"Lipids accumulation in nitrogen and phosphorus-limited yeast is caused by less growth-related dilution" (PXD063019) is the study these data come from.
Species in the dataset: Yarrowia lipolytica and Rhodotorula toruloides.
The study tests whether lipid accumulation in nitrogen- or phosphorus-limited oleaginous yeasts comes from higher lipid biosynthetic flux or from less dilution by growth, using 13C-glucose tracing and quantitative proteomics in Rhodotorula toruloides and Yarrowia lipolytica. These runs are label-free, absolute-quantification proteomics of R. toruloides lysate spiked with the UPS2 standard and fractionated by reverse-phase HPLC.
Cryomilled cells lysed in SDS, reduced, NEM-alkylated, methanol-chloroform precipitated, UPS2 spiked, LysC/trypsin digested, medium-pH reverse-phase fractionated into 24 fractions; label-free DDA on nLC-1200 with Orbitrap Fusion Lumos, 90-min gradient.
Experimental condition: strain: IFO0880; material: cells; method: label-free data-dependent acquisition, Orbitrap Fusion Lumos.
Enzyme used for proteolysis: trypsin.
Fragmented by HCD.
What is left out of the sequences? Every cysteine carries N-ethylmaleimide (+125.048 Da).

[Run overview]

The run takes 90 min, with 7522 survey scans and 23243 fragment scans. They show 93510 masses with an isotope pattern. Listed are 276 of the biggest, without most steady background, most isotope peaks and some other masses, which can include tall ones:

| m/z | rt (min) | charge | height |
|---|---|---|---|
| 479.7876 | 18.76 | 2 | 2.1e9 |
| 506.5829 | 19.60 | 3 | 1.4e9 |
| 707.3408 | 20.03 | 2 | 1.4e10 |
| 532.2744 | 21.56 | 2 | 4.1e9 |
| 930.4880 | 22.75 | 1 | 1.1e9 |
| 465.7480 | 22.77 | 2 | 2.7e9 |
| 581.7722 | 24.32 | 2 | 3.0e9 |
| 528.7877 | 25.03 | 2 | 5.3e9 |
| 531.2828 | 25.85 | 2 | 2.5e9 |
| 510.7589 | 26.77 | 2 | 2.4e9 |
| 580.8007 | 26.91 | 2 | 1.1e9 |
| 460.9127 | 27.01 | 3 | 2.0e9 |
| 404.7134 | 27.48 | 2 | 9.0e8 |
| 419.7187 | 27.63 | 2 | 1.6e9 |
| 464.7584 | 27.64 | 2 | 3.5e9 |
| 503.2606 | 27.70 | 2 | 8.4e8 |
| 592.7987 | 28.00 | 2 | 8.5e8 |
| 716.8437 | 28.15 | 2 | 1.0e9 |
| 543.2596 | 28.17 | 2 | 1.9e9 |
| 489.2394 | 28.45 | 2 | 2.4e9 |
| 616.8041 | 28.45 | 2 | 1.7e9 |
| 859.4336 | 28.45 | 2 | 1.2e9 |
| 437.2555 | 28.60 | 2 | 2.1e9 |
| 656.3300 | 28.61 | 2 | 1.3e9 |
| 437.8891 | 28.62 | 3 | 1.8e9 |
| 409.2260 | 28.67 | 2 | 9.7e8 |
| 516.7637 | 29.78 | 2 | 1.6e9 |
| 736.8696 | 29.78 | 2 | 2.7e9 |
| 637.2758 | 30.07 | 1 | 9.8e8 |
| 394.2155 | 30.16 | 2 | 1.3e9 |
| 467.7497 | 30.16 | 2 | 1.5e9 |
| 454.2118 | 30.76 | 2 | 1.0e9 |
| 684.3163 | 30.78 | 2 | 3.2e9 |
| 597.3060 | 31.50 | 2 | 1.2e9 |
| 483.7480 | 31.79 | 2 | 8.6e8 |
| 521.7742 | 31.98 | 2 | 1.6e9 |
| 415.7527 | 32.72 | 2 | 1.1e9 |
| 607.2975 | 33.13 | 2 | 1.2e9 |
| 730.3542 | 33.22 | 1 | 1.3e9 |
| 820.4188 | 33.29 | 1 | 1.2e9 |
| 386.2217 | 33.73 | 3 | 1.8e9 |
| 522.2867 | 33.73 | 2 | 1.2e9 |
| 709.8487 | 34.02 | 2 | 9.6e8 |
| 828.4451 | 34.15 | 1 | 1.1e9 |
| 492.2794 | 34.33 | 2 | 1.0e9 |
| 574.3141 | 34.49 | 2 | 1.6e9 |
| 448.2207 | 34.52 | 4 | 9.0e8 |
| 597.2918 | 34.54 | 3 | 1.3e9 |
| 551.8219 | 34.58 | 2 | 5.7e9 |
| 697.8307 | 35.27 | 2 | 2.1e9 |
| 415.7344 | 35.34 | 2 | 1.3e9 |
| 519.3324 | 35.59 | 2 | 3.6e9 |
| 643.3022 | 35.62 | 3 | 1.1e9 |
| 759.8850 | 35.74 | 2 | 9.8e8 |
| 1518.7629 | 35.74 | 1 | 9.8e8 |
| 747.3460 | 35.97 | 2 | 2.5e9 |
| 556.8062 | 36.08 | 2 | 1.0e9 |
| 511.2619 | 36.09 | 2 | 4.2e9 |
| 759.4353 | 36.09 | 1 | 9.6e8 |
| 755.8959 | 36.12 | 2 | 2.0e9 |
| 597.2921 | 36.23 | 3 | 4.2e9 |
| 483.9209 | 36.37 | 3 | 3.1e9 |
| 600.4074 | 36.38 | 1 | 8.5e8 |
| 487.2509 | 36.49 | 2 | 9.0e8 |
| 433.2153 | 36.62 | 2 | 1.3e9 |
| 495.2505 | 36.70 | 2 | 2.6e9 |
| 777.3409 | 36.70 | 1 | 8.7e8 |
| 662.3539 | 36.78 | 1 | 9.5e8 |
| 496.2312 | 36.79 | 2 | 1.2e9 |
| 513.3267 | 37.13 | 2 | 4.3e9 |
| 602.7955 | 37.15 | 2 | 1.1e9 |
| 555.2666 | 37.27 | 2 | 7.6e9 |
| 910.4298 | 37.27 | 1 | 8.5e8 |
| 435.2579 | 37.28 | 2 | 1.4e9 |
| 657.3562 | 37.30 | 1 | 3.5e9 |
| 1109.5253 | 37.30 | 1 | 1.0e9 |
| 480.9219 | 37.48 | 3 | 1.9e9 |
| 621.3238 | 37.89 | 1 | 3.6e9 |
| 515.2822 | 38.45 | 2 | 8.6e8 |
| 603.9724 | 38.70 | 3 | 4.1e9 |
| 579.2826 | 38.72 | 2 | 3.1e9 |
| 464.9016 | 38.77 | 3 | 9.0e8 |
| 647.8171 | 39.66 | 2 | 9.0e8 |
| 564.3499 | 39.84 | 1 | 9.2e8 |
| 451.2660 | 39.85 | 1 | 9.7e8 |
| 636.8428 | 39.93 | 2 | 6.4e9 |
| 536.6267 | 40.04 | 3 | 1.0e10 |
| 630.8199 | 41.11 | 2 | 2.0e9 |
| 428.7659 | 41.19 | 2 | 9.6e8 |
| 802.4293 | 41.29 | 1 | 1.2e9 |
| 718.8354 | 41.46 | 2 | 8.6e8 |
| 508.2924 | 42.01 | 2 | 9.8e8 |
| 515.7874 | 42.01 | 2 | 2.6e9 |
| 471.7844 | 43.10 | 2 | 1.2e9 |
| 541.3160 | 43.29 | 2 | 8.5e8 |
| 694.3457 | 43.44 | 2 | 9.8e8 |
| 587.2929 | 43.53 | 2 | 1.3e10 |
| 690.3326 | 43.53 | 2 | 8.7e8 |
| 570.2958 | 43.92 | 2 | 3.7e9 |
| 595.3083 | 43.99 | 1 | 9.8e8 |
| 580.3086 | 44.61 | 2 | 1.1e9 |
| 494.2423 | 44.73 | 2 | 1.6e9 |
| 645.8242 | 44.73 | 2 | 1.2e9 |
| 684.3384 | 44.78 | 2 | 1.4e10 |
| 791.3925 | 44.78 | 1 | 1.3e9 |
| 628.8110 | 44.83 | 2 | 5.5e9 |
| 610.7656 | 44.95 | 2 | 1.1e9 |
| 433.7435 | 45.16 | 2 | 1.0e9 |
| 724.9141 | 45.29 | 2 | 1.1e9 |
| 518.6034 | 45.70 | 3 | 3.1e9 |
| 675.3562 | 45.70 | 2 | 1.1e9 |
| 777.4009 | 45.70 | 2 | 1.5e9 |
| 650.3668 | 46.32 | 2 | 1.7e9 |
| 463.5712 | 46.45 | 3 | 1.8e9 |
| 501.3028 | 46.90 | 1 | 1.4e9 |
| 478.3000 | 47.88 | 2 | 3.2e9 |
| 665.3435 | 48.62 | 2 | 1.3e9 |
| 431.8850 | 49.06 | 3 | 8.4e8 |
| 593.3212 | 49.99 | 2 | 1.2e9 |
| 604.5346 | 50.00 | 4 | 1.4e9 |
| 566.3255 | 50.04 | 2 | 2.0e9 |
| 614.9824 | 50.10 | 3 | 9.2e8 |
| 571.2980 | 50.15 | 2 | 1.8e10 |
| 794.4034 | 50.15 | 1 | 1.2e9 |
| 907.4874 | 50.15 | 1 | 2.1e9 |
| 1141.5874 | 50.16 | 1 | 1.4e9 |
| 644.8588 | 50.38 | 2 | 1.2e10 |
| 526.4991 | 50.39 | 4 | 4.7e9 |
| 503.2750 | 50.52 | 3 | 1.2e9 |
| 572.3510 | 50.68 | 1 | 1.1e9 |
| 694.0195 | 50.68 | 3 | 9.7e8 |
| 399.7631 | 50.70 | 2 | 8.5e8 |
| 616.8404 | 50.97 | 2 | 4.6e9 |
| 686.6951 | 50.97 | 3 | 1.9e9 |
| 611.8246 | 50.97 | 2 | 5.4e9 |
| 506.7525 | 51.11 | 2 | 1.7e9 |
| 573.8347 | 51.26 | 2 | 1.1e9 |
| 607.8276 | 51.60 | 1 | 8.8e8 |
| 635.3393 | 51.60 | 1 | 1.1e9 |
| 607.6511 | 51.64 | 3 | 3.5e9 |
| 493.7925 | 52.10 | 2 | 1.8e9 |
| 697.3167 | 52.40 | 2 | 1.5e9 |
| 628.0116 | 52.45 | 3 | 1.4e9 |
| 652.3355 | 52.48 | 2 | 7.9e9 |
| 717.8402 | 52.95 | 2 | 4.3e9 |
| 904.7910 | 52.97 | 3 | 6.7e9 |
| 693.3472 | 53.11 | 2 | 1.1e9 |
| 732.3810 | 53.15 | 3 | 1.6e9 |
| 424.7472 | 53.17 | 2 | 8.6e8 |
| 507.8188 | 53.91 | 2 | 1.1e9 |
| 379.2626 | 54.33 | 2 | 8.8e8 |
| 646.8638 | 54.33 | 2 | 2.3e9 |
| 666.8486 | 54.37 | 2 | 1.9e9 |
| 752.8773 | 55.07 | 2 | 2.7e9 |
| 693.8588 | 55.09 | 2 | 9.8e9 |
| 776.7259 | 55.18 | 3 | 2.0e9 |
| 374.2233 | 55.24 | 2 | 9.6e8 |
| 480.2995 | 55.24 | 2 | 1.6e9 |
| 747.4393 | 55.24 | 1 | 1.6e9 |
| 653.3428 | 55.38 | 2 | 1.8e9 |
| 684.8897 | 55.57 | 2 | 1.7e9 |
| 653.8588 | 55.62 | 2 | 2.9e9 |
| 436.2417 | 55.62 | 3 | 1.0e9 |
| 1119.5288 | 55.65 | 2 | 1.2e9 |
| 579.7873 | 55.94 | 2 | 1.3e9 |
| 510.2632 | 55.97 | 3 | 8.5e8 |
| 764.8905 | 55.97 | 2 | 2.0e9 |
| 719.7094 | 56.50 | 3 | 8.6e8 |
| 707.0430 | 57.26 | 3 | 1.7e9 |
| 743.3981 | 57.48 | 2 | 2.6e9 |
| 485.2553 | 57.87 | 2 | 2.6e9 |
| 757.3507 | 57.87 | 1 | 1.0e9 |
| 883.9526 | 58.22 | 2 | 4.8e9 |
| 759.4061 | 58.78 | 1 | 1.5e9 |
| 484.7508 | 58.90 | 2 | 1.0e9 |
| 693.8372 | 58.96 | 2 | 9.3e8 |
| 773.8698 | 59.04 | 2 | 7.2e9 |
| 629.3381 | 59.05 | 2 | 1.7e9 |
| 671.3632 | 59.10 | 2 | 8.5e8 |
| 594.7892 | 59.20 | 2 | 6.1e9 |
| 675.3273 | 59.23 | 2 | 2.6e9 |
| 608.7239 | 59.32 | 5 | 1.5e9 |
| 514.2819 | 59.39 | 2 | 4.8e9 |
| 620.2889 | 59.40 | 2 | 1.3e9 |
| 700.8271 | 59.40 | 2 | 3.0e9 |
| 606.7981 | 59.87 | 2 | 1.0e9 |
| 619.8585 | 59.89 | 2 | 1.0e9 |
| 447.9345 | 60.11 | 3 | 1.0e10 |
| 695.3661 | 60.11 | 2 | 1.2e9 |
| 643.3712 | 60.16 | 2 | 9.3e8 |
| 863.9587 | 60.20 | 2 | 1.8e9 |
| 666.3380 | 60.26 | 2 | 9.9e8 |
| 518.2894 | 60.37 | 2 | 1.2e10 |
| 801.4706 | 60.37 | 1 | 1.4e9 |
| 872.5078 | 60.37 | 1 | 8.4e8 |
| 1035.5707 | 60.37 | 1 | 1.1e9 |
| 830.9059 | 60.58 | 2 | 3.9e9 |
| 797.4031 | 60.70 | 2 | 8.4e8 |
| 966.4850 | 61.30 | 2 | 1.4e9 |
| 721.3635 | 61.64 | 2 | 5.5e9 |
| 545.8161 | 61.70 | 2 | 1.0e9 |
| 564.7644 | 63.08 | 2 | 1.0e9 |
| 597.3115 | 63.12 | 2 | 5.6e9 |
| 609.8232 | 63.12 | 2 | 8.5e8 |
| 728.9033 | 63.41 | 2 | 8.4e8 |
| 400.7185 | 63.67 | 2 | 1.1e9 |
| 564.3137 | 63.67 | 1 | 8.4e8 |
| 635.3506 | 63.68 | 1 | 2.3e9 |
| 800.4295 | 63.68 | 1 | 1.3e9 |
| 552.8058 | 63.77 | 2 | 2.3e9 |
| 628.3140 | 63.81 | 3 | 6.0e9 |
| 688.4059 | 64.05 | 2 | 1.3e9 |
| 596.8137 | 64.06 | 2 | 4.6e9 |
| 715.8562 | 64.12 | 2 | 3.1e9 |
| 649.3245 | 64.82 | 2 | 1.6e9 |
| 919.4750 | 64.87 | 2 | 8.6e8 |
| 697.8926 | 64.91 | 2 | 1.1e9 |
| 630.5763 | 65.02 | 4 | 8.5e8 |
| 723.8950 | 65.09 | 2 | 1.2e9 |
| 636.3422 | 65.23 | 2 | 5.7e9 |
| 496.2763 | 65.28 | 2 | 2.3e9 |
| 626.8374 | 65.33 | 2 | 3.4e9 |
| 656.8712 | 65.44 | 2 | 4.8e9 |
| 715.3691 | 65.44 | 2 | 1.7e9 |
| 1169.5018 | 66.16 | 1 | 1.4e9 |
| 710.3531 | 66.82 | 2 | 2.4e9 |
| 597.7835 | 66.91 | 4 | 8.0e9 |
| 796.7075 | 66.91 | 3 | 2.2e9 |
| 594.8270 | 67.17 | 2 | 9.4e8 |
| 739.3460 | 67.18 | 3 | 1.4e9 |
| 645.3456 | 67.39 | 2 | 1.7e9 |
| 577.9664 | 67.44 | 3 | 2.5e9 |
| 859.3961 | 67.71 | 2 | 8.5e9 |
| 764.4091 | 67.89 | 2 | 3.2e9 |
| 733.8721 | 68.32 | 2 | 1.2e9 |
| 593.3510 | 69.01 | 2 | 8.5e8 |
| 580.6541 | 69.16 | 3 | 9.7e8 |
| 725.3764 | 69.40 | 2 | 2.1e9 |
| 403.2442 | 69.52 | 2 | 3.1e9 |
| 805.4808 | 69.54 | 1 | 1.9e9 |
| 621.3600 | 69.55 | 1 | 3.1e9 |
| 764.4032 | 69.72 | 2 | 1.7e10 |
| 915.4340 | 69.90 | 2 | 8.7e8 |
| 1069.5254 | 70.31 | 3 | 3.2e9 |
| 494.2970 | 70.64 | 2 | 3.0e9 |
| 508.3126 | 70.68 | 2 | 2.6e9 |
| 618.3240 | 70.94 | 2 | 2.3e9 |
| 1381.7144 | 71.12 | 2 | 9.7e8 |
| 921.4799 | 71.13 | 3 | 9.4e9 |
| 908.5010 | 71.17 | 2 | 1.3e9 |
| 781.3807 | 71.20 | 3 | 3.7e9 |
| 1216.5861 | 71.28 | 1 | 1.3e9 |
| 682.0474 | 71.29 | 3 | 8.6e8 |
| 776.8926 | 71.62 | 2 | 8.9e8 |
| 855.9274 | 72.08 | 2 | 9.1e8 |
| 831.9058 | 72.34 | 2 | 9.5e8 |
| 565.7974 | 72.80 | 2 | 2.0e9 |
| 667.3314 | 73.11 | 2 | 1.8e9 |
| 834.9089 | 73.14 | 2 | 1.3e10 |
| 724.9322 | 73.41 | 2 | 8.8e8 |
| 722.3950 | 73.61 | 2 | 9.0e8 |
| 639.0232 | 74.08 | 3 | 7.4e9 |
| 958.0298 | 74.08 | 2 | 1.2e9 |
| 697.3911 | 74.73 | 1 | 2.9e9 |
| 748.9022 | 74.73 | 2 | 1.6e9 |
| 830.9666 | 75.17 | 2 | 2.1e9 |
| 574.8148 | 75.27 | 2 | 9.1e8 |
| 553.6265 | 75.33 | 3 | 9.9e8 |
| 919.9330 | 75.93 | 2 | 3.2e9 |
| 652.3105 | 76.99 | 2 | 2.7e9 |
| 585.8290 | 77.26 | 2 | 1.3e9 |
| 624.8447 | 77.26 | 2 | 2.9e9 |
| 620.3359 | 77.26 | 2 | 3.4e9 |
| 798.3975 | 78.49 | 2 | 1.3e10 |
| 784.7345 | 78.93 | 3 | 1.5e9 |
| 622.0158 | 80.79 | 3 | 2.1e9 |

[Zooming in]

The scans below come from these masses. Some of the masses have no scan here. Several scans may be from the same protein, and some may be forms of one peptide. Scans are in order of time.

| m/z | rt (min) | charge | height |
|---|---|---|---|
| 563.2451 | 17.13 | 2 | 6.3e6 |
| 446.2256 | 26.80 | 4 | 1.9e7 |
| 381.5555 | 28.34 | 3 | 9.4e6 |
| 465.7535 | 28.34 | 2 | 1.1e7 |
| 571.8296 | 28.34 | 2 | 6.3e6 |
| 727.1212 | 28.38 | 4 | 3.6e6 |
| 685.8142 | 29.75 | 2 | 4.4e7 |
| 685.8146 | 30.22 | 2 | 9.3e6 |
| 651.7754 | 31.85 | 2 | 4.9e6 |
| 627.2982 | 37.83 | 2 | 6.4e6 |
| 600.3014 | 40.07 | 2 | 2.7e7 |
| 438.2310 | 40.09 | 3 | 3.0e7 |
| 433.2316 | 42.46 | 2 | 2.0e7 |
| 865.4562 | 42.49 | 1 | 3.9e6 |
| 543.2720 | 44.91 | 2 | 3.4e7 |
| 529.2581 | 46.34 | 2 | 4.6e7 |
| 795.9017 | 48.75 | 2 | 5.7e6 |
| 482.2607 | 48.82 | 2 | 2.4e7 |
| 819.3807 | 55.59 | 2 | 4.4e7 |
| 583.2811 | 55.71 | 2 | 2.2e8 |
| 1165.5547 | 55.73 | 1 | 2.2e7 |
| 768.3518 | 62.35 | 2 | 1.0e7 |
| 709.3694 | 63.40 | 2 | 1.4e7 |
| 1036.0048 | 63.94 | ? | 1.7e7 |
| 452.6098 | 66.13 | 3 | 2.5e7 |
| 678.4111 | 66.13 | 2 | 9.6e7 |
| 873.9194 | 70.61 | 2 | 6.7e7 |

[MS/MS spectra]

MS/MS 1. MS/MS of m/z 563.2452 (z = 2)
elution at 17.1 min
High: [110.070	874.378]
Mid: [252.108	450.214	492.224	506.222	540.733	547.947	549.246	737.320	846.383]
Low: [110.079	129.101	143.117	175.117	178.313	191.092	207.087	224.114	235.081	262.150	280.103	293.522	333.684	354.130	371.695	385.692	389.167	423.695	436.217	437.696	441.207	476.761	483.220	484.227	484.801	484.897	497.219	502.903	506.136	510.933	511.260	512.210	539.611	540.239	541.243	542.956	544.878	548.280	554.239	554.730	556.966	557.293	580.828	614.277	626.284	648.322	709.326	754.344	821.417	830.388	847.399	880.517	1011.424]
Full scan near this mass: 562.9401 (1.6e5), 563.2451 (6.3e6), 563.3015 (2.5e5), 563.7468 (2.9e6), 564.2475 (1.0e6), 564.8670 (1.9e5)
Possible sequences: not identified

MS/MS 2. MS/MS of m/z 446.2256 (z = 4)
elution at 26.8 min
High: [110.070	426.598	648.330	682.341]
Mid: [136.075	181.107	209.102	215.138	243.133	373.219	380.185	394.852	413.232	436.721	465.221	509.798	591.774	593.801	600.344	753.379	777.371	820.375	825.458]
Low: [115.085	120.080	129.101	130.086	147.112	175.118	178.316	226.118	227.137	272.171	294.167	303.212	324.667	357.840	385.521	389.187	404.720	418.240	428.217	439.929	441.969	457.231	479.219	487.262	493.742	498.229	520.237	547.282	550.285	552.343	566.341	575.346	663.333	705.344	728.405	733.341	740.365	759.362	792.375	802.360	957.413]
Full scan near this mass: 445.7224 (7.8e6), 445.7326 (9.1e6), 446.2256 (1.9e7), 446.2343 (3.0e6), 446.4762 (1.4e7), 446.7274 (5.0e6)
Possible sequences:
1. RHYFESHPQINPTR [0.99]
Fragment matches: 110.07 is immonium H; 120.08 is immonium F; 136.08 is immonium Y; 175.12 is y1; 226.12 is int PQ; 294.17 is b2; 373.22 is y3; 394.85 is b9 3+; 404.72 is y7-NH3 2+; 413.23 is y7 2+; 441.97 is precursor-NH3 4+; 457.23 is b3; 479.22 is b7 2+; 487.26 is y4; 591.77 is b9 2+; 600.34 is y5; 663.33 is y11 2+; 705.34 is b11 2+; 728.41 is y6; 733.34 is b5; 792.38 is a6; 802.36 is b6-H2O; 820.38 is b6; 825.46 is y7

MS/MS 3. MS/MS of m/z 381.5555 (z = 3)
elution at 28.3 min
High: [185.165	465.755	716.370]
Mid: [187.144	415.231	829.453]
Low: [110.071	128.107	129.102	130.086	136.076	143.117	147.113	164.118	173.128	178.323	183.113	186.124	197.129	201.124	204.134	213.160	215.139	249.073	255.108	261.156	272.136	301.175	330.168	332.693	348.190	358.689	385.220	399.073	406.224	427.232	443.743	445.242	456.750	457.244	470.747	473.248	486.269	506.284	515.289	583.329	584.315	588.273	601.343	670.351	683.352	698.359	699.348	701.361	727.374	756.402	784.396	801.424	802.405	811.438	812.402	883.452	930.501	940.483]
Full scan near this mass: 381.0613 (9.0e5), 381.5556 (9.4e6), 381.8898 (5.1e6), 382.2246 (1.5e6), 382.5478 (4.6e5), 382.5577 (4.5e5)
Possible sequences:
1. LVTLDRPSGGK [0.99]
Fragment matches: 129.10 is y1-H2O; 130.09 is y1-NH3; 147.11 is y1; 173.13 is int VT-CO; 183.11 is int VT-H2O; 185.17 is a2; 186.12 is y2-H2O; 187.14 is int TL-CO; 197.13 is int TL-H2O; 201.12 is int VT; 204.13 is y2; 213.16 is b2; 215.14 is int TL; 261.16 is y3; 272.14 is int DR; 301.18 is y6 2+; 330.17 is int TLD; 348.19 is y4; 358.69 is y7 2+; 385.22 is int LDR; 406.22 is y8-H2O 2+; 415.23 is y8 2+; 427.23 is y5-H2O; 445.24 is y5; 456.75 is y9-H2O 2+; 457.24 is y9-NH3 2+; 465.76 is y9 2+; 486.27 is int TLDR; 506.28 is y10-H2O 2+; 515.29 is y10 2+; 583.33 is y6-H2O; 584.32 is y6-NH3; 601.34 is y6; 698.36 is y7-H2O; 699.35 is y7-NH3; 716.37 is y7; 811.44 is y8-H2O; 829.45 is y8; 930.50 is y9

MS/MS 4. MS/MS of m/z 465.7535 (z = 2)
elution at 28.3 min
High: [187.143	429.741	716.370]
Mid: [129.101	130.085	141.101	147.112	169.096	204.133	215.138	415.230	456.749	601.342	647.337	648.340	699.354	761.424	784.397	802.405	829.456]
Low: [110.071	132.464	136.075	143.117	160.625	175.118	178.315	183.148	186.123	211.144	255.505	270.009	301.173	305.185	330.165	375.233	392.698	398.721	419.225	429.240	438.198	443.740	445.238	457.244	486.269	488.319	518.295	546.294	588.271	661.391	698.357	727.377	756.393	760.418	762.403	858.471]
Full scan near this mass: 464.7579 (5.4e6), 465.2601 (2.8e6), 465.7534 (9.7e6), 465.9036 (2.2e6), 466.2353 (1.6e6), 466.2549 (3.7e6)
Compared with scan 3, the neutral mass is about 212.15 Da lighter. The two peak together, so the shorter may have broken off the longer in the ion source. Recurring here: that scan's y1, y2, y5, y6, y6 2+, y7, y8 and y8 2+.
Possible sequences:
1. TLDRPSGGK [0.99]
Fragment matches: 129.10 is y1-H2O; 130.09 is y1-NH3; 147.11 is y1; 186.12 is y2-H2O; 187.14 is a2; 204.13 is y2; 215.14 is b2; 301.17 is y6 2+; 330.17 is b3; 392.70 is b8 2+; 415.23 is y8 2+; 445.24 is y5; 456.75 is precursor-H2O 2+; 457.24 is precursor-NH3 2+; 486.27 is b4; 601.34 is y6; 698.36 is y7-H2O; 699.35 is y7-NH3; 716.37 is y7; 727.38 is b7; 756.39 is a8; 784.40 is b8; 829.46 is y8

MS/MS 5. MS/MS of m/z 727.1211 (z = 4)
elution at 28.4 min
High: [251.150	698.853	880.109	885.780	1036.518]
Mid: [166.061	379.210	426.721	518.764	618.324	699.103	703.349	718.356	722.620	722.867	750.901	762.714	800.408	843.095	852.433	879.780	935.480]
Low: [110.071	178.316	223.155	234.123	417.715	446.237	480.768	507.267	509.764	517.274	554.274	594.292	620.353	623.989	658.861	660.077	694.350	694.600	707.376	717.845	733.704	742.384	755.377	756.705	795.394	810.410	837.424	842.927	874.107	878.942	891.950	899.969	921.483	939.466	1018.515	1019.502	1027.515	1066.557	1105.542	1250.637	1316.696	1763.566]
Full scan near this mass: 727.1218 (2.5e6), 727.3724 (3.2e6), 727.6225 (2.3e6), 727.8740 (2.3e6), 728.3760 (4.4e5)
Possible sequences:
1. LHQQLSPRPSTAPSPSNAPSPHTAPSSR [0.99]
Fragment matches: 110.07 is immonium H; 223.16 is a2; 251.15 is b2; 379.21 is b3; 417.72 is y8-H2O 2+; 426.72 is y8 2+; 446.24 is y4; 480.77 is b8 2+; 507.27 is b4; 509.76 is y10-H2O 2+; 517.27 is y5; 518.76 is y10 2+; 554.27 is y11 2+; 618.32 is y6; 620.35 is b5; 623.99 is b18 3+; 658.86 is b12 2+; 694.35 is y14-H2O 2+; 698.85 is y27 4+; 699.10 is y27 4+ isotope; 703.35 is y14 2+; 707.38 is b6; 722.62 is precursor-H2O 4+; 722.87 is precursor-NH3 4+; 733.70 is y22 3+; 742.38 is b14-NH3 2+; 750.90 is b14 2+; 755.38 is y7; 762.71 is y23 3+; 795.39 is y16 2+; 800.41 is y24 3+; 843.10 is y25 3+; 852.43 is y8; 885.78 is y26 3+; 899.97 is b17 2+; 935.48 is b18 2+; 939.47 is y9; 1018.52 is y10-H2O; 1019.50 is y10-NH3; 1027.52 is b20 2+; 1036.52 is y10; 1316.70 is b12

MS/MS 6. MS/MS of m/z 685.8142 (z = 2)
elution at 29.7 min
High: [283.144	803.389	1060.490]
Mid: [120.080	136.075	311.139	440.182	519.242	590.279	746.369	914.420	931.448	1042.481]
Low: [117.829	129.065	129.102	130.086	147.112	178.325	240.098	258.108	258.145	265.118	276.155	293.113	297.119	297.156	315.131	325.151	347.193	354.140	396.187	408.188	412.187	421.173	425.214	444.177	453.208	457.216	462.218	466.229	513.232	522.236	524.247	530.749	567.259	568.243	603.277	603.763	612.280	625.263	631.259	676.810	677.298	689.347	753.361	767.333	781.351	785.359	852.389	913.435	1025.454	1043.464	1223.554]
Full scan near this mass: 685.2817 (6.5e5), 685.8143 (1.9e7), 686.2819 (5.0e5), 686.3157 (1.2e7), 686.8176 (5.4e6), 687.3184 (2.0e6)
Possible sequences:
1. FYEQGGVAGDAEK [0.99]
Fragment matches: 120.08 is immonium F; 129.07 is int AG; 129.10 is y1-H2O; 130.09 is y1-NH3; 136.08 is immonium Y; 147.11 is y1; 240.10 is int EQ-H2O; 258.11 is int EQ; 258.15 is y2-H2O; 265.12 is int YE-CO; 276.16 is y2; 283.14 is a2; 293.11 is int YE; 297.12 is int EQG-H2O; 311.14 is b2; 315.13 is int EQG; 347.19 is y3; 412.19 is a3; 421.17 is int YEQ; 440.18 is b3; 462.22 is y4; 466.23 is y10 2+; 519.24 is y5; 522.24 is y11-NH3 2+; 530.75 is y11 2+; 568.24 is b4; 590.28 is y6; 603.28 is y12-H2O 2+; 603.76 is y12-NH3 2+; 612.28 is y12 2+; 625.26 is b5; 676.81 is precursor-H2O 2+; 677.30 is precursor-NH3 2+; 689.35 is y7; 746.37 is y8; 753.36 is a7; 781.35 is b7; 803.39 is y9; 852.39 is b8; 913.44 is y10-H2O; 914.42 is y10-NH3; 931.45 is y10; 1042.48 is y11-H2O; 1043.46 is y11-NH3; 1060.49 is y11; 1223.55 is y12

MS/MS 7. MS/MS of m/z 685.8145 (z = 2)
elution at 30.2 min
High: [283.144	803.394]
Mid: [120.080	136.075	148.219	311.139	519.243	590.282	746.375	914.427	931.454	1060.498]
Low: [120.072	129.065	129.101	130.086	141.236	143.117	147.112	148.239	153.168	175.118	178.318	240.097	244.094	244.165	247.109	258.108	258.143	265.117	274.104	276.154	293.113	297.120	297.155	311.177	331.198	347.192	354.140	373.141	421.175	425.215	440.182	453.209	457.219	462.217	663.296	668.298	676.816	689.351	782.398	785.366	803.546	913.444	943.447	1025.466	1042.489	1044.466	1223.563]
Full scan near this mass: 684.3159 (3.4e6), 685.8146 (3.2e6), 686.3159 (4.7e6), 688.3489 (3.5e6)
Same precursor as scan 6 and at about the same time. Shared peaks include scan 6's y5, y6, y7, y8, y9, y10, y11 and y12.
Possible sequences:
1. FYEQGGVAGDAEK [0.99]
Fragment matches: 120.08 is immonium F; 129.07 is int AG; 129.10 is y1-H2O; 130.09 is y1-NH3; 136.08 is immonium Y; 147.11 is y1; 240.10 is int EQ-H2O; 244.09 is int AGD; 258.11 is int EQ; 258.14 is y2-H2O; 276.15 is y2; 283.14 is a2; 293.11 is int YE; 311.14 is b2; 347.19 is y3; 421.18 is int YEQ; 440.18 is b3; 457.22 is y10-H2O 2+; 462.22 is y4; 519.24 is y5; 590.28 is y6; 676.82 is precursor-H2O 2+; 689.35 is y7; 746.38 is y8; 803.39 is y9; 913.44 is y10-H2O; 914.43 is y10-NH3; 931.45 is y10; 1042.49 is y11-H2O; 1060.50 is y11; 1223.56 is y12

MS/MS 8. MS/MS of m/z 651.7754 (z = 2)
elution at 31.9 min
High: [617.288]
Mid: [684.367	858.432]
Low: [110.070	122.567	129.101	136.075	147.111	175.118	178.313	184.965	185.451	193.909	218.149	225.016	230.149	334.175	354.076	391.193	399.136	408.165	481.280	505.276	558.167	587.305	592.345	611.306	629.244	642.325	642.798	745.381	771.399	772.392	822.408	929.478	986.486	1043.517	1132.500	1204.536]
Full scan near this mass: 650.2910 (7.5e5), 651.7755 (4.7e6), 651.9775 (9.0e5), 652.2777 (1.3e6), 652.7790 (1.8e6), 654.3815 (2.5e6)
Possible sequences:
1. CCTKPESER [0.95]
Fragment matches: 175.12 is y1; 230.15 is int TK; 391.19 is y3; 558.17 is b3; 617.29 is y5; 745.38 is y6

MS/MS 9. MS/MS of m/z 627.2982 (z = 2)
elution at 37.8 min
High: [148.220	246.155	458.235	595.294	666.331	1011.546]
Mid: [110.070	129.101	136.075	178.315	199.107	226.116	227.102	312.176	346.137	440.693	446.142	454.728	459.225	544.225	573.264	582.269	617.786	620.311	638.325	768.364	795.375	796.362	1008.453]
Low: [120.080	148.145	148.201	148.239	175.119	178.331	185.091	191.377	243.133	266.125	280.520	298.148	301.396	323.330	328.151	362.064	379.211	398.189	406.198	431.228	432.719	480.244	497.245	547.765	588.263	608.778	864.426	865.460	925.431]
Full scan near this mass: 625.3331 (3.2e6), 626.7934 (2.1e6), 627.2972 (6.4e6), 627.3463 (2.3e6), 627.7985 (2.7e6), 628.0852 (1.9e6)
Possible sequences:
1. [-17.0265]-QAYLEAHPDAR [0.99]
Fragment matches: 110.07 is immonium H; 136.08 is immonium Y; 175.12 is y1; 243.13 is int LE; 246.16 is y2; 298.15 is y5 2+; 346.14 is b3; 398.19 is y7 2+; 406.20 is int YLE; 431.23 is a4; 454.73 is y8 2+; 458.24 is y4; 459.23 is b4; 588.26 is b5; 595.29 is y5; 666.33 is y6; 768.36 is a7; 795.38 is y7; 796.36 is b7; 1008.45 is b9

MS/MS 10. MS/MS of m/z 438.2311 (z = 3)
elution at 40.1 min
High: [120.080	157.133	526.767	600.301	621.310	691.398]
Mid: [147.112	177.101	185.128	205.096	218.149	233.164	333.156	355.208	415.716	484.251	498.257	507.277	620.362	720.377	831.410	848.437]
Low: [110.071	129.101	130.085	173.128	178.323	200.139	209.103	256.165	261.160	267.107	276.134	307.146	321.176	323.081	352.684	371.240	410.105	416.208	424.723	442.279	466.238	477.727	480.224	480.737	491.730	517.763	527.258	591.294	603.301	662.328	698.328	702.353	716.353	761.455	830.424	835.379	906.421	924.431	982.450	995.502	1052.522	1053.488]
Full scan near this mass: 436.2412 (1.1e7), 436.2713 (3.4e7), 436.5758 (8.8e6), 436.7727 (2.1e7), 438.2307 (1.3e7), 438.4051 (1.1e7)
Possible sequences:
1. IFGFQVHEHAK [0.99]
Fragment matches: 110.07 is immonium H; 120.08 is immonium F; 129.10 is y1-H2O; 130.09 is y1-NH3; 147.11 is y1; 177.10 is int FG-CO; 200.14 is y2-H2O; 205.10 is int FG; 209.10 is int HA; 218.15 is y2; 233.16 is a2; 261.16 is b2; 267.11 is int HE; 276.13 is int FQ; 333.16 is int GFQ; 355.21 is y3; 415.72 is y7-H2O 2+; 416.21 is y7-NH3 2+; 424.72 is y7 2+; 466.24 is y4-H2O; 480.22 is int FGFQ; 484.25 is y4; 498.26 is y8 2+; 517.76 is y9-H2O 2+; 526.77 is y9 2+; 591.29 is y10-H2O 2+; 600.30 is y10 2+; 603.30 is y5-H2O; 621.31 is y5; 720.38 is y6; 830.42 is y7-H2O; 831.41 is y7-NH3; 848.44 is y7; 995.50 is y8; 1052.52 is y9

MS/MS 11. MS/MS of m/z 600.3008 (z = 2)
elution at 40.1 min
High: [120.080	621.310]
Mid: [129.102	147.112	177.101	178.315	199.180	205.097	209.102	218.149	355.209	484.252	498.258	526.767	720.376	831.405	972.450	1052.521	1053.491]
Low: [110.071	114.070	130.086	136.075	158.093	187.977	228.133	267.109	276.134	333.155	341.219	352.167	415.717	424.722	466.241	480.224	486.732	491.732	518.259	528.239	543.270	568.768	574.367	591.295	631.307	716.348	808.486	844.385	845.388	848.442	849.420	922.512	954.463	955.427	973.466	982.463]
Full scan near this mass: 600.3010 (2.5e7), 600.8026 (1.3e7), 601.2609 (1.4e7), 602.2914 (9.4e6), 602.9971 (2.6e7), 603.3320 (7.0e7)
Relative to scan 10, the neutral mass is about 113.08 Da lighter. The two peak together, so the shorter may have broken off the longer in the ion source. The peaks in common include scan 10's y4, y5, y6, y7, y7 2+, y8 2+, y9 and y9 2+.
Possible sequences:
1. FGFQVHEHAK [0.99]
Fragment matches: 110.07 is immonium H; 120.08 is immonium F; 129.10 is y1-H2O; 130.09 is y1-NH3; 147.11 is y1; 177.10 is a2; 205.10 is b2; 209.10 is int HA; 218.15 is y2; 228.13 is int QV; 267.11 is int HE; 276.13 is int FQ; 333.16 is int GFQ; 352.17 is b3; 355.21 is y3; 415.72 is y7-H2O 2+; 424.72 is y7 2+; 466.24 is y4-H2O; 480.22 is b4; 484.25 is y4; 491.73 is b8 2+; 498.26 is y8 2+; 518.26 is y9-NH3 2+; 526.77 is y9 2+; 591.30 is precursor-H2O 2+; 621.31 is y5; 716.35 is b6; 720.38 is y6; 831.41 is y7-NH3; 845.39 is b7; 848.44 is y7; 954.46 is a8; 982.46 is b8; 1052.52 is y9; 1053.49 is b9

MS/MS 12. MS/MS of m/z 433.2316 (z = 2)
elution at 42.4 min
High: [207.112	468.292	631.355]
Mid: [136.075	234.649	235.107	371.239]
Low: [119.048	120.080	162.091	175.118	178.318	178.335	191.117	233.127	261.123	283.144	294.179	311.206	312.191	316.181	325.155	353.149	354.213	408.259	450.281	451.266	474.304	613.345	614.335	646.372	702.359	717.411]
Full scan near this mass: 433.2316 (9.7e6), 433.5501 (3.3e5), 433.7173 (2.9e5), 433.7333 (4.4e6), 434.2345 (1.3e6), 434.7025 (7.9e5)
Possible sequences:
1. SFYPPVR [0.95]
Fragment matches: 120.08 is immonium F; 136.08 is immonium Y; 175.12 is y1; 207.11 is a2; 233.13 is int YP-CO; 234.65 is y4 2+; 235.11 is b2; 261.12 is int YP; 294.18 is int PPV; 316.18 is y5 2+; 354.21 is y3-NH3; 371.24 is y3; 450.28 is y4-H2O; 451.27 is y4-NH3; 468.29 is y4; 631.36 is y5

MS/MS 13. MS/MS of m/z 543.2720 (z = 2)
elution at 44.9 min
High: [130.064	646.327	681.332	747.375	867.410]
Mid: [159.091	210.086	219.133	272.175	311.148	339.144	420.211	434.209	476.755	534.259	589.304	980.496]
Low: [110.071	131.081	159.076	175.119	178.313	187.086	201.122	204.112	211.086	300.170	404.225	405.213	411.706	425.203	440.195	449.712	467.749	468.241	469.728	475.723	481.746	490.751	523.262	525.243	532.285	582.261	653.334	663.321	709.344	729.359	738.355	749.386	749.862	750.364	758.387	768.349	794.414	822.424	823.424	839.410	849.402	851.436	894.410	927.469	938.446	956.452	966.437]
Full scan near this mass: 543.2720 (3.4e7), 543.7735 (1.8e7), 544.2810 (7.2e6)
Possible sequences:
1. GTGASHAVWLS [0.99]
Fragment matches: 110.07 is immonium H; 131.08 is a2; 159.08 is b2; 159.09 is immonium W; 201.12 is y2-H2O; 219.13 is y2; 405.21 is y3; 425.20 is b9-H2O 2+; 434.21 is b9 2+; 481.75 is b10-H2O 2+; 490.75 is b10 2+; 582.26 is b7; 653.33 is a8; 663.32 is b8-H2O; 681.33 is b8; 839.41 is a9; 849.40 is b9-H2O; 867.41 is b9; 927.47 is y9; 980.50 is b10

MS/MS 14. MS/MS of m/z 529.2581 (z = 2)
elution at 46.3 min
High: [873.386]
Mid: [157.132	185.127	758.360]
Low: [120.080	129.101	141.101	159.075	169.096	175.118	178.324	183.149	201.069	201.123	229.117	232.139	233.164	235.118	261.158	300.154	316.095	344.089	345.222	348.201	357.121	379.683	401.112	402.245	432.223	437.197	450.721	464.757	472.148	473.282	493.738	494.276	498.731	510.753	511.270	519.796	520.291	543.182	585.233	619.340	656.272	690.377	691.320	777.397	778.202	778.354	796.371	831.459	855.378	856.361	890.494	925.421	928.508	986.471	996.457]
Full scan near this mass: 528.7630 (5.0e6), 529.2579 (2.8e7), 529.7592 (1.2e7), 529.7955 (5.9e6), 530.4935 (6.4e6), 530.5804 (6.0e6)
Possible sequences:
1. ALDCGAGIGR [0.99]
Fragment matches: 157.13 is a2; 175.12 is y1; 185.13 is b2; 201.12 is int LD-CO; 229.12 is int LD; 232.14 is y2; 300.15 is b3; 316.10 is int DC-CO; 344.09 is int DC; 345.22 is y3; 357.12 is int CGA; 379.68 is y7 2+; 401.11 is int DCG; 402.25 is y4; 437.20 is y8 2+; 472.15 is int DCGA; 473.28 is y5; 493.74 is y9 2+; 585.23 is b5; 656.27 is b6; 758.36 is y7; 855.38 is y8-H2O; 856.36 is y8-NH3; 873.39 is y8; 986.47 is y9

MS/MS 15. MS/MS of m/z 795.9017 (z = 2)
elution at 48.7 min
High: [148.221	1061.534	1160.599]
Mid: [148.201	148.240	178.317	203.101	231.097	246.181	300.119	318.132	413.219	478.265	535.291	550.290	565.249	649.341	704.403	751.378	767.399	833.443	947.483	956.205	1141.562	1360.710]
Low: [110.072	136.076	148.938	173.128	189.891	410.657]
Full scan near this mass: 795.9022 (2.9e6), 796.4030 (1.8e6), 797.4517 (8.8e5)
Possible sequences:
1. TESIVNNESSEIIR [0.99]
Fragment matches: 203.10 is a2; 231.10 is b2; 300.12 is b3-H2O; 318.13 is b3; 704.40 is y6; 833.44 is y7; 947.48 is y8; 1061.53 is y9; 1160.60 is y10; 1360.71 is y12

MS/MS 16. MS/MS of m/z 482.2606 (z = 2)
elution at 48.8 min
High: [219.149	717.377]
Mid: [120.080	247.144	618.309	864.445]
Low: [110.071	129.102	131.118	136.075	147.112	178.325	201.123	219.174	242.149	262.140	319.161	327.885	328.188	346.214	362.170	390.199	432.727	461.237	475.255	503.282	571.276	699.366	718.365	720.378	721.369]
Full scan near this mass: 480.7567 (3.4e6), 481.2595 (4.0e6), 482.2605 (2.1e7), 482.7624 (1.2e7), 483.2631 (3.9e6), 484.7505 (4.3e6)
Possible sequences:
1. VFVDIAGDK [0.99]
Fragment matches: 120.08 is immonium F; 129.10 is y1-H2O; 147.11 is y1; 219.15 is a2; 242.15 is int IAG; 247.14 is b2; 262.14 is y2; 319.16 is y3; 328.19 is int VDI; 346.21 is b3; 362.17 is int FVD; 390.20 is y4; 432.73 is y8 2+; 461.24 is b4; 475.26 is int FVDI; 503.28 is y5; 618.31 is y6; 699.37 is y7-H2O; 717.38 is y7; 864.45 is y8

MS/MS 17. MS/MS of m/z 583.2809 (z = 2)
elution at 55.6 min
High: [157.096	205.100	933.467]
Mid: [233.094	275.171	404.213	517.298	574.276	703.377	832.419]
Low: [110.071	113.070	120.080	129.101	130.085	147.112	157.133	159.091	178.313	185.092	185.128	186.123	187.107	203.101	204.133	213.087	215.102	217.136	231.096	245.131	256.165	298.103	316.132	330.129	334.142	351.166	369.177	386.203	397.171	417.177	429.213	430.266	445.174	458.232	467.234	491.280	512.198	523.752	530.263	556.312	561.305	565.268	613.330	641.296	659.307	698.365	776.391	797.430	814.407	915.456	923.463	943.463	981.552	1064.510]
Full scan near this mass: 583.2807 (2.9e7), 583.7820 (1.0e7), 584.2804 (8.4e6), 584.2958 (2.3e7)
Possible sequences:
1. TMTEWLEAGK [0.99]
Fragment matches: 129.10 is y1-H2O; 130.09 is y1-NH3; 147.11 is y1; 159.09 is immonium W; 186.12 is y2-H2O; 187.11 is y2-NH3; 203.10 is int TE-CO; 204.13 is y2; 205.10 is a2; 213.09 is int TE-H2O; 231.10 is int TE; 233.09 is b2; 275.17 is y3; 316.13 is b3-H2O; 334.14 is b3; 386.20 is y4-H2O; 404.21 is y4; 417.18 is int TEW; 429.21 is int EWL; 445.17 is b4-H2O; 458.23 is y8-H2O 2+; 467.23 is y8 2+; 517.30 is y5; 523.75 is y9-H2O 2+; 530.26 is int TEWL; 574.28 is precursor-H2O 2+; 703.38 is y6; 814.41 is y7-H2O; 832.42 is y7; 915.46 is y8-H2O; 933.47 is y8; 1064.51 is y9

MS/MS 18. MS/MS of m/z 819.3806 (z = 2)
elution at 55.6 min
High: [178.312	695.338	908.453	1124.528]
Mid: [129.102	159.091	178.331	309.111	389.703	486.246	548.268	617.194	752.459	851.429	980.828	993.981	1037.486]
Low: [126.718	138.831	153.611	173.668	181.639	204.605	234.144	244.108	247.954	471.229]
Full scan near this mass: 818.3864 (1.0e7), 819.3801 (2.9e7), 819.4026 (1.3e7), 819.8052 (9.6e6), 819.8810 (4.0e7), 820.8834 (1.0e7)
Possible sequences:
1. GVGGGWSEGGVFGGAESK [0.90]
Fragment matches: 129.10 is a2; 159.09 is immonium W; 234.14 is y2; 244.11 is int GW; 548.27 is y6; 695.34 is y7; 851.43 is y9; 908.45 is y10; 1037.49 is y11; 1124.53 is y12

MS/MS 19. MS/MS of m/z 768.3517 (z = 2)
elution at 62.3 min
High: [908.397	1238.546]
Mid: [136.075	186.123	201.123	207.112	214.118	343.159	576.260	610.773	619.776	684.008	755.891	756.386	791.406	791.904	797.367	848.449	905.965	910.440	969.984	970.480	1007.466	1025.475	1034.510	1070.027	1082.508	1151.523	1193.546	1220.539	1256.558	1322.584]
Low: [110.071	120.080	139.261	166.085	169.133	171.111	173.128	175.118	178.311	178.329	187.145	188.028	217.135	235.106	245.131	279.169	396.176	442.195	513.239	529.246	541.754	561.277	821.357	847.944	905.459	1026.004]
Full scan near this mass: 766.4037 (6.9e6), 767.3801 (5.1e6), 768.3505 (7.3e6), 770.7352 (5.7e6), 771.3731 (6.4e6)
Possible sequences:
1. NVEWVSMETGPMR [0.99]
Fragment matches: 175.12 is y1; 186.12 is a2; 214.12 is b2; 343.16 is b3; 529.25 is b4; 561.28 is y5; 821.36 is y7; 908.40 is y8; 1007.47 is y9; 1193.55 is y10; 1322.58 is y11

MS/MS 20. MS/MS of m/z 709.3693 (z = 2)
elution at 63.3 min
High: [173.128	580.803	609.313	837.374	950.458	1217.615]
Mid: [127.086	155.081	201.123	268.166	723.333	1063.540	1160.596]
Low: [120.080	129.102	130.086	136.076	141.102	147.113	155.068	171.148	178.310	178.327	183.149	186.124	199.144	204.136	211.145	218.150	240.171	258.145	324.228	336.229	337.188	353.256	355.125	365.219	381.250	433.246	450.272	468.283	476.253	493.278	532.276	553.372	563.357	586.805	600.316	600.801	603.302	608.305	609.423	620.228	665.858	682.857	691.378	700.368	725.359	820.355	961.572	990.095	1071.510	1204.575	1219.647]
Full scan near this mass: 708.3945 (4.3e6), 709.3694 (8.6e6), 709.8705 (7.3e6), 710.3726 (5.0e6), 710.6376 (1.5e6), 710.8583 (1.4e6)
Possible sequences:
1. SIGPLLNDDQFAK [0.99]
Fragment matches: 120.08 is immonium F; 127.09 is int GP-CO; 129.10 is y1-H2O; 130.09 is y1-NH3; 147.11 is y1; 155.08 is int GP; 173.13 is a2; 183.15 is int PL-CO; 201.12 is b2; 211.15 is int PL; 218.15 is y2; 258.15 is b3; 268.17 is int IGP; 324.23 is int PLL; 337.19 is b4-H2O; 365.22 is y3; 381.25 is int IGPL; 450.27 is b5-H2O; 468.28 is b5; 476.25 is y4-NH3; 493.28 is y4; 532.28 is y9 2+; 563.36 is b6-H2O; 580.80 is y10 2+; 600.80 is y11-NH3 2+; 608.31 is y5; 609.31 is y11 2+; 665.86 is y12 2+; 700.37 is precursor-H2O 2+; 723.33 is y6; 820.36 is y7-NH3; 837.37 is y7; 950.46 is y8; 1063.54 is y9; 1160.60 is y10; 1217.62 is y11

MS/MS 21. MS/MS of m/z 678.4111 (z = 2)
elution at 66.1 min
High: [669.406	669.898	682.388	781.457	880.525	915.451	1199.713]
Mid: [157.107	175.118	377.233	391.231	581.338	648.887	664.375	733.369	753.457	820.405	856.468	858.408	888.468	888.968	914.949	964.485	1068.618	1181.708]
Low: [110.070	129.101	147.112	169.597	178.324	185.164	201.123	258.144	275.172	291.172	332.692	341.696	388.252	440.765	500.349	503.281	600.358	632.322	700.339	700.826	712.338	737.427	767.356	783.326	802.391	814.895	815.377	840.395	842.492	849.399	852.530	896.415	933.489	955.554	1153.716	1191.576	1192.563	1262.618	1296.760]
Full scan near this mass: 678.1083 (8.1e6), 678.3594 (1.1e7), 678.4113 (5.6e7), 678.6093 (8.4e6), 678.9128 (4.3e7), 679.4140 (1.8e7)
Possible sequences:
1. RPFLVNEVLLR [0.90]
Fragment matches: 157.11 is y1-H2O; 175.12 is y1; 500.35 is y4; 600.36 is y10 2+; 669.41 is precursor-H2O 2+; 669.90 is precursor-NH3 2+; 856.47 is b7; 955.55 is b8; 1068.62 is b9; 1181.71 is b10; 1199.71 is y10

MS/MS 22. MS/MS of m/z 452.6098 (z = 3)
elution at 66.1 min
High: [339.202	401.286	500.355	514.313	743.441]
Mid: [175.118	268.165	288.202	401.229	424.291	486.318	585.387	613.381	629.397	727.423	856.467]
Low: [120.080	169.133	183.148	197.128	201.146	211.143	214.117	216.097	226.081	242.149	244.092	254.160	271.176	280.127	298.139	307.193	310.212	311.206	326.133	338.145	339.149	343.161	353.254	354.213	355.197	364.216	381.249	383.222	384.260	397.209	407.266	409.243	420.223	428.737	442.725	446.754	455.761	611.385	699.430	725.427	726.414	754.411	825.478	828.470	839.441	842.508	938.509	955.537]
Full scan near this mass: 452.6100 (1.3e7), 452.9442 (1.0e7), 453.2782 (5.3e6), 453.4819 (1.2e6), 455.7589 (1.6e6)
The same neutral mass as scan 21, at another charge and at about the same time. The peaks in common include that scan's b7, b8, y1 and y4.
Possible sequences:
1. RPFLVNEVLLR [0.99]
Fragment matches: 120.08 is immonium F; 175.12 is y1; 201.15 is y3 2+; 214.12 is int VN; 216.10 is int NE-CO; 226.08 is int NE-H2O; 244.09 is int NE; 254.16 is b2; 271.18 is y2-NH3; 288.20 is y2; 307.19 is b5 2+; 343.16 is int VNE; 364.22 is b6 2+; 383.22 is b3-H2O; 384.26 is y3-NH3; 401.23 is b3; 401.29 is y3; 420.22 is b7-NH3 2+; 428.74 is b7 2+; 486.32 is a4; 500.36 is y4; 514.31 is b4; 585.39 is a5; 611.39 is y5-H2O; 613.38 is b5; 629.40 is y5; 699.43 is a6; 725.43 is y6-H2O; 726.41 is y6-NH3; 727.42 is b6; 743.44 is y6; 825.48 is y7-NH3; 828.47 is a7; 839.44 is b7-NH3; 842.51 is y7; 856.47 is b7; 938.51 is b8-NH3; 955.54 is b8

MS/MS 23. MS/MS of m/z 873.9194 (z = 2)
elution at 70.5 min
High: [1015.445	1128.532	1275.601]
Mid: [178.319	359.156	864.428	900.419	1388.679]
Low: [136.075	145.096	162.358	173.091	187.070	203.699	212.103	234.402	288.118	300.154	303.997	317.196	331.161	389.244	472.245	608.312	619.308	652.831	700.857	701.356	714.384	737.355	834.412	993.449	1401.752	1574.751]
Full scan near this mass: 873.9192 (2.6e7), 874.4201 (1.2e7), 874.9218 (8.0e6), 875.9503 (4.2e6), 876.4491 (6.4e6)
Possible sequences:
1. ATGEIFLDYEQYAAR [0.99]
Fragment matches: 136.08 is immonium Y; 145.10 is a2; 173.09 is b2; 187.07 is int GE; 212.10 is b3-H2O; 288.12 is int TGE; 300.15 is int GEI; 317.20 is y3; 331.16 is a4; 359.16 is b4; 472.25 is b5; 608.31 is y5; 619.31 is b6; 714.38 is b7-H2O; 737.36 is y6; 900.42 is y7; 1015.45 is y8; 1128.53 is y9; 1275.60 is y10; 1388.68 is y11; 1574.75 is y13

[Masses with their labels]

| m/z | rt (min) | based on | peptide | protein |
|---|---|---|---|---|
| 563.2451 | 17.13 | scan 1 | unassigned | - |
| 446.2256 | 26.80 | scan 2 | RHYFESHPQINPTR | Glutathione-S-transferase (A0A0K3CPH2) |
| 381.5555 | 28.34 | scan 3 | LVTLDRPSGGK | RINT-1 family protein (A0A2T0A5E6) |
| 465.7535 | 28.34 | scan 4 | TLDRPSGGK | RINT-1 family protein (A0A2T0A5E6) |
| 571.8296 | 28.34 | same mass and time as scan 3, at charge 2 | LVTLDRPSGGK | RINT-1 family protein (A0A2T0A5E6) |
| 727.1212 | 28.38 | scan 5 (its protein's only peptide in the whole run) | LHQQLSPRPSTAPSPSNAPSPHTAPSSR | Subtelomeric hrmA-associated cluster protein AFUB-079030/YDR124W-like helical bundle domain-containing protein (A0A0K3CI95) (rests on one peptide) |
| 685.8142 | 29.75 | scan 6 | FYEQGGVAGDAEK | Pre-mRNA-splicing factor SYF1 (A0A0K3CGZ9) |
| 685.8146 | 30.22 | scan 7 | FYEQGGVAGDAEK | Pre-mRNA-splicing factor SYF1 (A0A0K3CGZ9) |
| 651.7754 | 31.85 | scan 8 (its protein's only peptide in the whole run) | CCTKPESER | ALB of Bos taurus, a contaminant (rests on one peptide) |
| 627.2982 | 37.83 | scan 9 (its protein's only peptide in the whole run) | [-17.0265]-QAYLEAHPDAR | FMN binding protein (A0A511KEP7) (rests on one peptide) |
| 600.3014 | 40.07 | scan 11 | FGFQVHEHAK | Casein kinase II subunit beta (A0A061ALH8) |
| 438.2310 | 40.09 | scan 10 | IFGFQVHEHAK | Casein kinase II subunit beta (A0A061ALH8) |
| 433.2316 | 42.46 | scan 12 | SFYPPVR | Glutathione-S-transferase (A0A0K3CPH2) |
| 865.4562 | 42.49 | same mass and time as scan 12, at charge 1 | SFYPPVR | Glutathione-S-transferase (A0A0K3CPH2) |
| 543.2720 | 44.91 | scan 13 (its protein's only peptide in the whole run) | GTGASHAVWLS | BY PROTMAP: gi|472587342|gb|EMS24841.1| muconate cycloisomerase [Rhodosporidium toruloides NP11] gi|647401270|emb|CDR47398.1| RHTO0S14e03092g1_1 [Rhodosporidium toruloides] (A0A0K3C9P6) (rests on one peptide) |
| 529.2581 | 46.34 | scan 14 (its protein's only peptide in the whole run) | ALDCGAGIGR | Alpha N-terminal protein methyltransferase 1 (A0A0K3CDR4) (rests on one peptide) |
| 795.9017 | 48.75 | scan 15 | TESIVNNESSEIIR | Glutathione-S-transferase (A0A0K3CPH2) |
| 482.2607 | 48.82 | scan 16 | VFVDIAGDK | DDT domain-containing protein (A0A2T0AD58) |
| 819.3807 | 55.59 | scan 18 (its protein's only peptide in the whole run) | GVGGGWSEGGVFGGAESK | BY PROTMAP: gi|472587821|gb|EMS25317.1| phospholipase A-2-activating protein [Rhodosporidium toruloides NP11] gi|647398882|emb|CDR43145.1| RHTO0S07e08812g1_1 [Rhodosporidium toruloides] (A0A0K3CHT3) (rests on one peptide) |
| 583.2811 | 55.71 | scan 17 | TMTEWLEAGK | Pre-mRNA-splicing factor SYF1 (A0A0K3CGZ9) |
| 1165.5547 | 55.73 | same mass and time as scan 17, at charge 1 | TMTEWLEAGK | Pre-mRNA-splicing factor SYF1 (A0A0K3CGZ9) |
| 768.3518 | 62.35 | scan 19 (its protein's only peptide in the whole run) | NVEWVSMETGPMR | Arylamine N-acetyltransferase 1 (A0A0K3CES0) (rests on one peptide) |
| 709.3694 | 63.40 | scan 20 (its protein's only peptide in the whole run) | SIGPLLNDDQFAK | BY PROTMAP: gi|342319027|gb|EGU10979.1| Other/SCY1 protein kinase [Rhodotorula glutinis ATCC 204091] (A0A0K3CTW3) (rests on one peptide) |
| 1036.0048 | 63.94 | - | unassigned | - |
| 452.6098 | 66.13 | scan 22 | RPFLVNEVLLR | Pre-mRNA-splicing factor SYF1 (A0A0K3CGZ9) |
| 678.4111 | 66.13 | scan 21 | RPFLVNEVLLR | Pre-mRNA-splicing factor SYF1 (A0A0K3CGZ9) |
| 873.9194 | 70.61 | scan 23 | ATGEIFLDYEQYAAR | DDT domain-containing protein (A0A2T0AD58) |

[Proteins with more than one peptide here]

- Scans 2, 12 and 15: 3 peptides of Glutathione-S-transferase (FGENESH: predicted gene_18.41, A0A0K3CPH2). These scans cover residues 98-104, 162-175 and 320-333 of its 346 residues.
- Scans 3 and 4: 2 peptides of RINT-1 family protein (AAT19DRAFT_15997, A0A2T0A5E6). These scans cover residues 968-978 of its 1306 residues.
- Scans 6, 7, 17, 21 and 22: 3 peptides of Pre-mRNA-splicing factor SYF1 (FGENESH: predicted gene_4.98, A0A0K3CGZ9). These scans cover residues 149-158, 521-531 and 584-596 of its 1017 residues.
- Scans 10 and 11: 2 peptides of Casein kinase II subunit beta (RHTO0S_03e09120g, A0A061ALH8). These scans cover residues 219-229 of its 255 residues.
- Scans 16 and 23: 2 peptides of DDT domain-containing protein (AAT19DRAFT_12960, A0A2T0AD58). These scans cover residues 31-45 and 125-133 of its 1079 residues.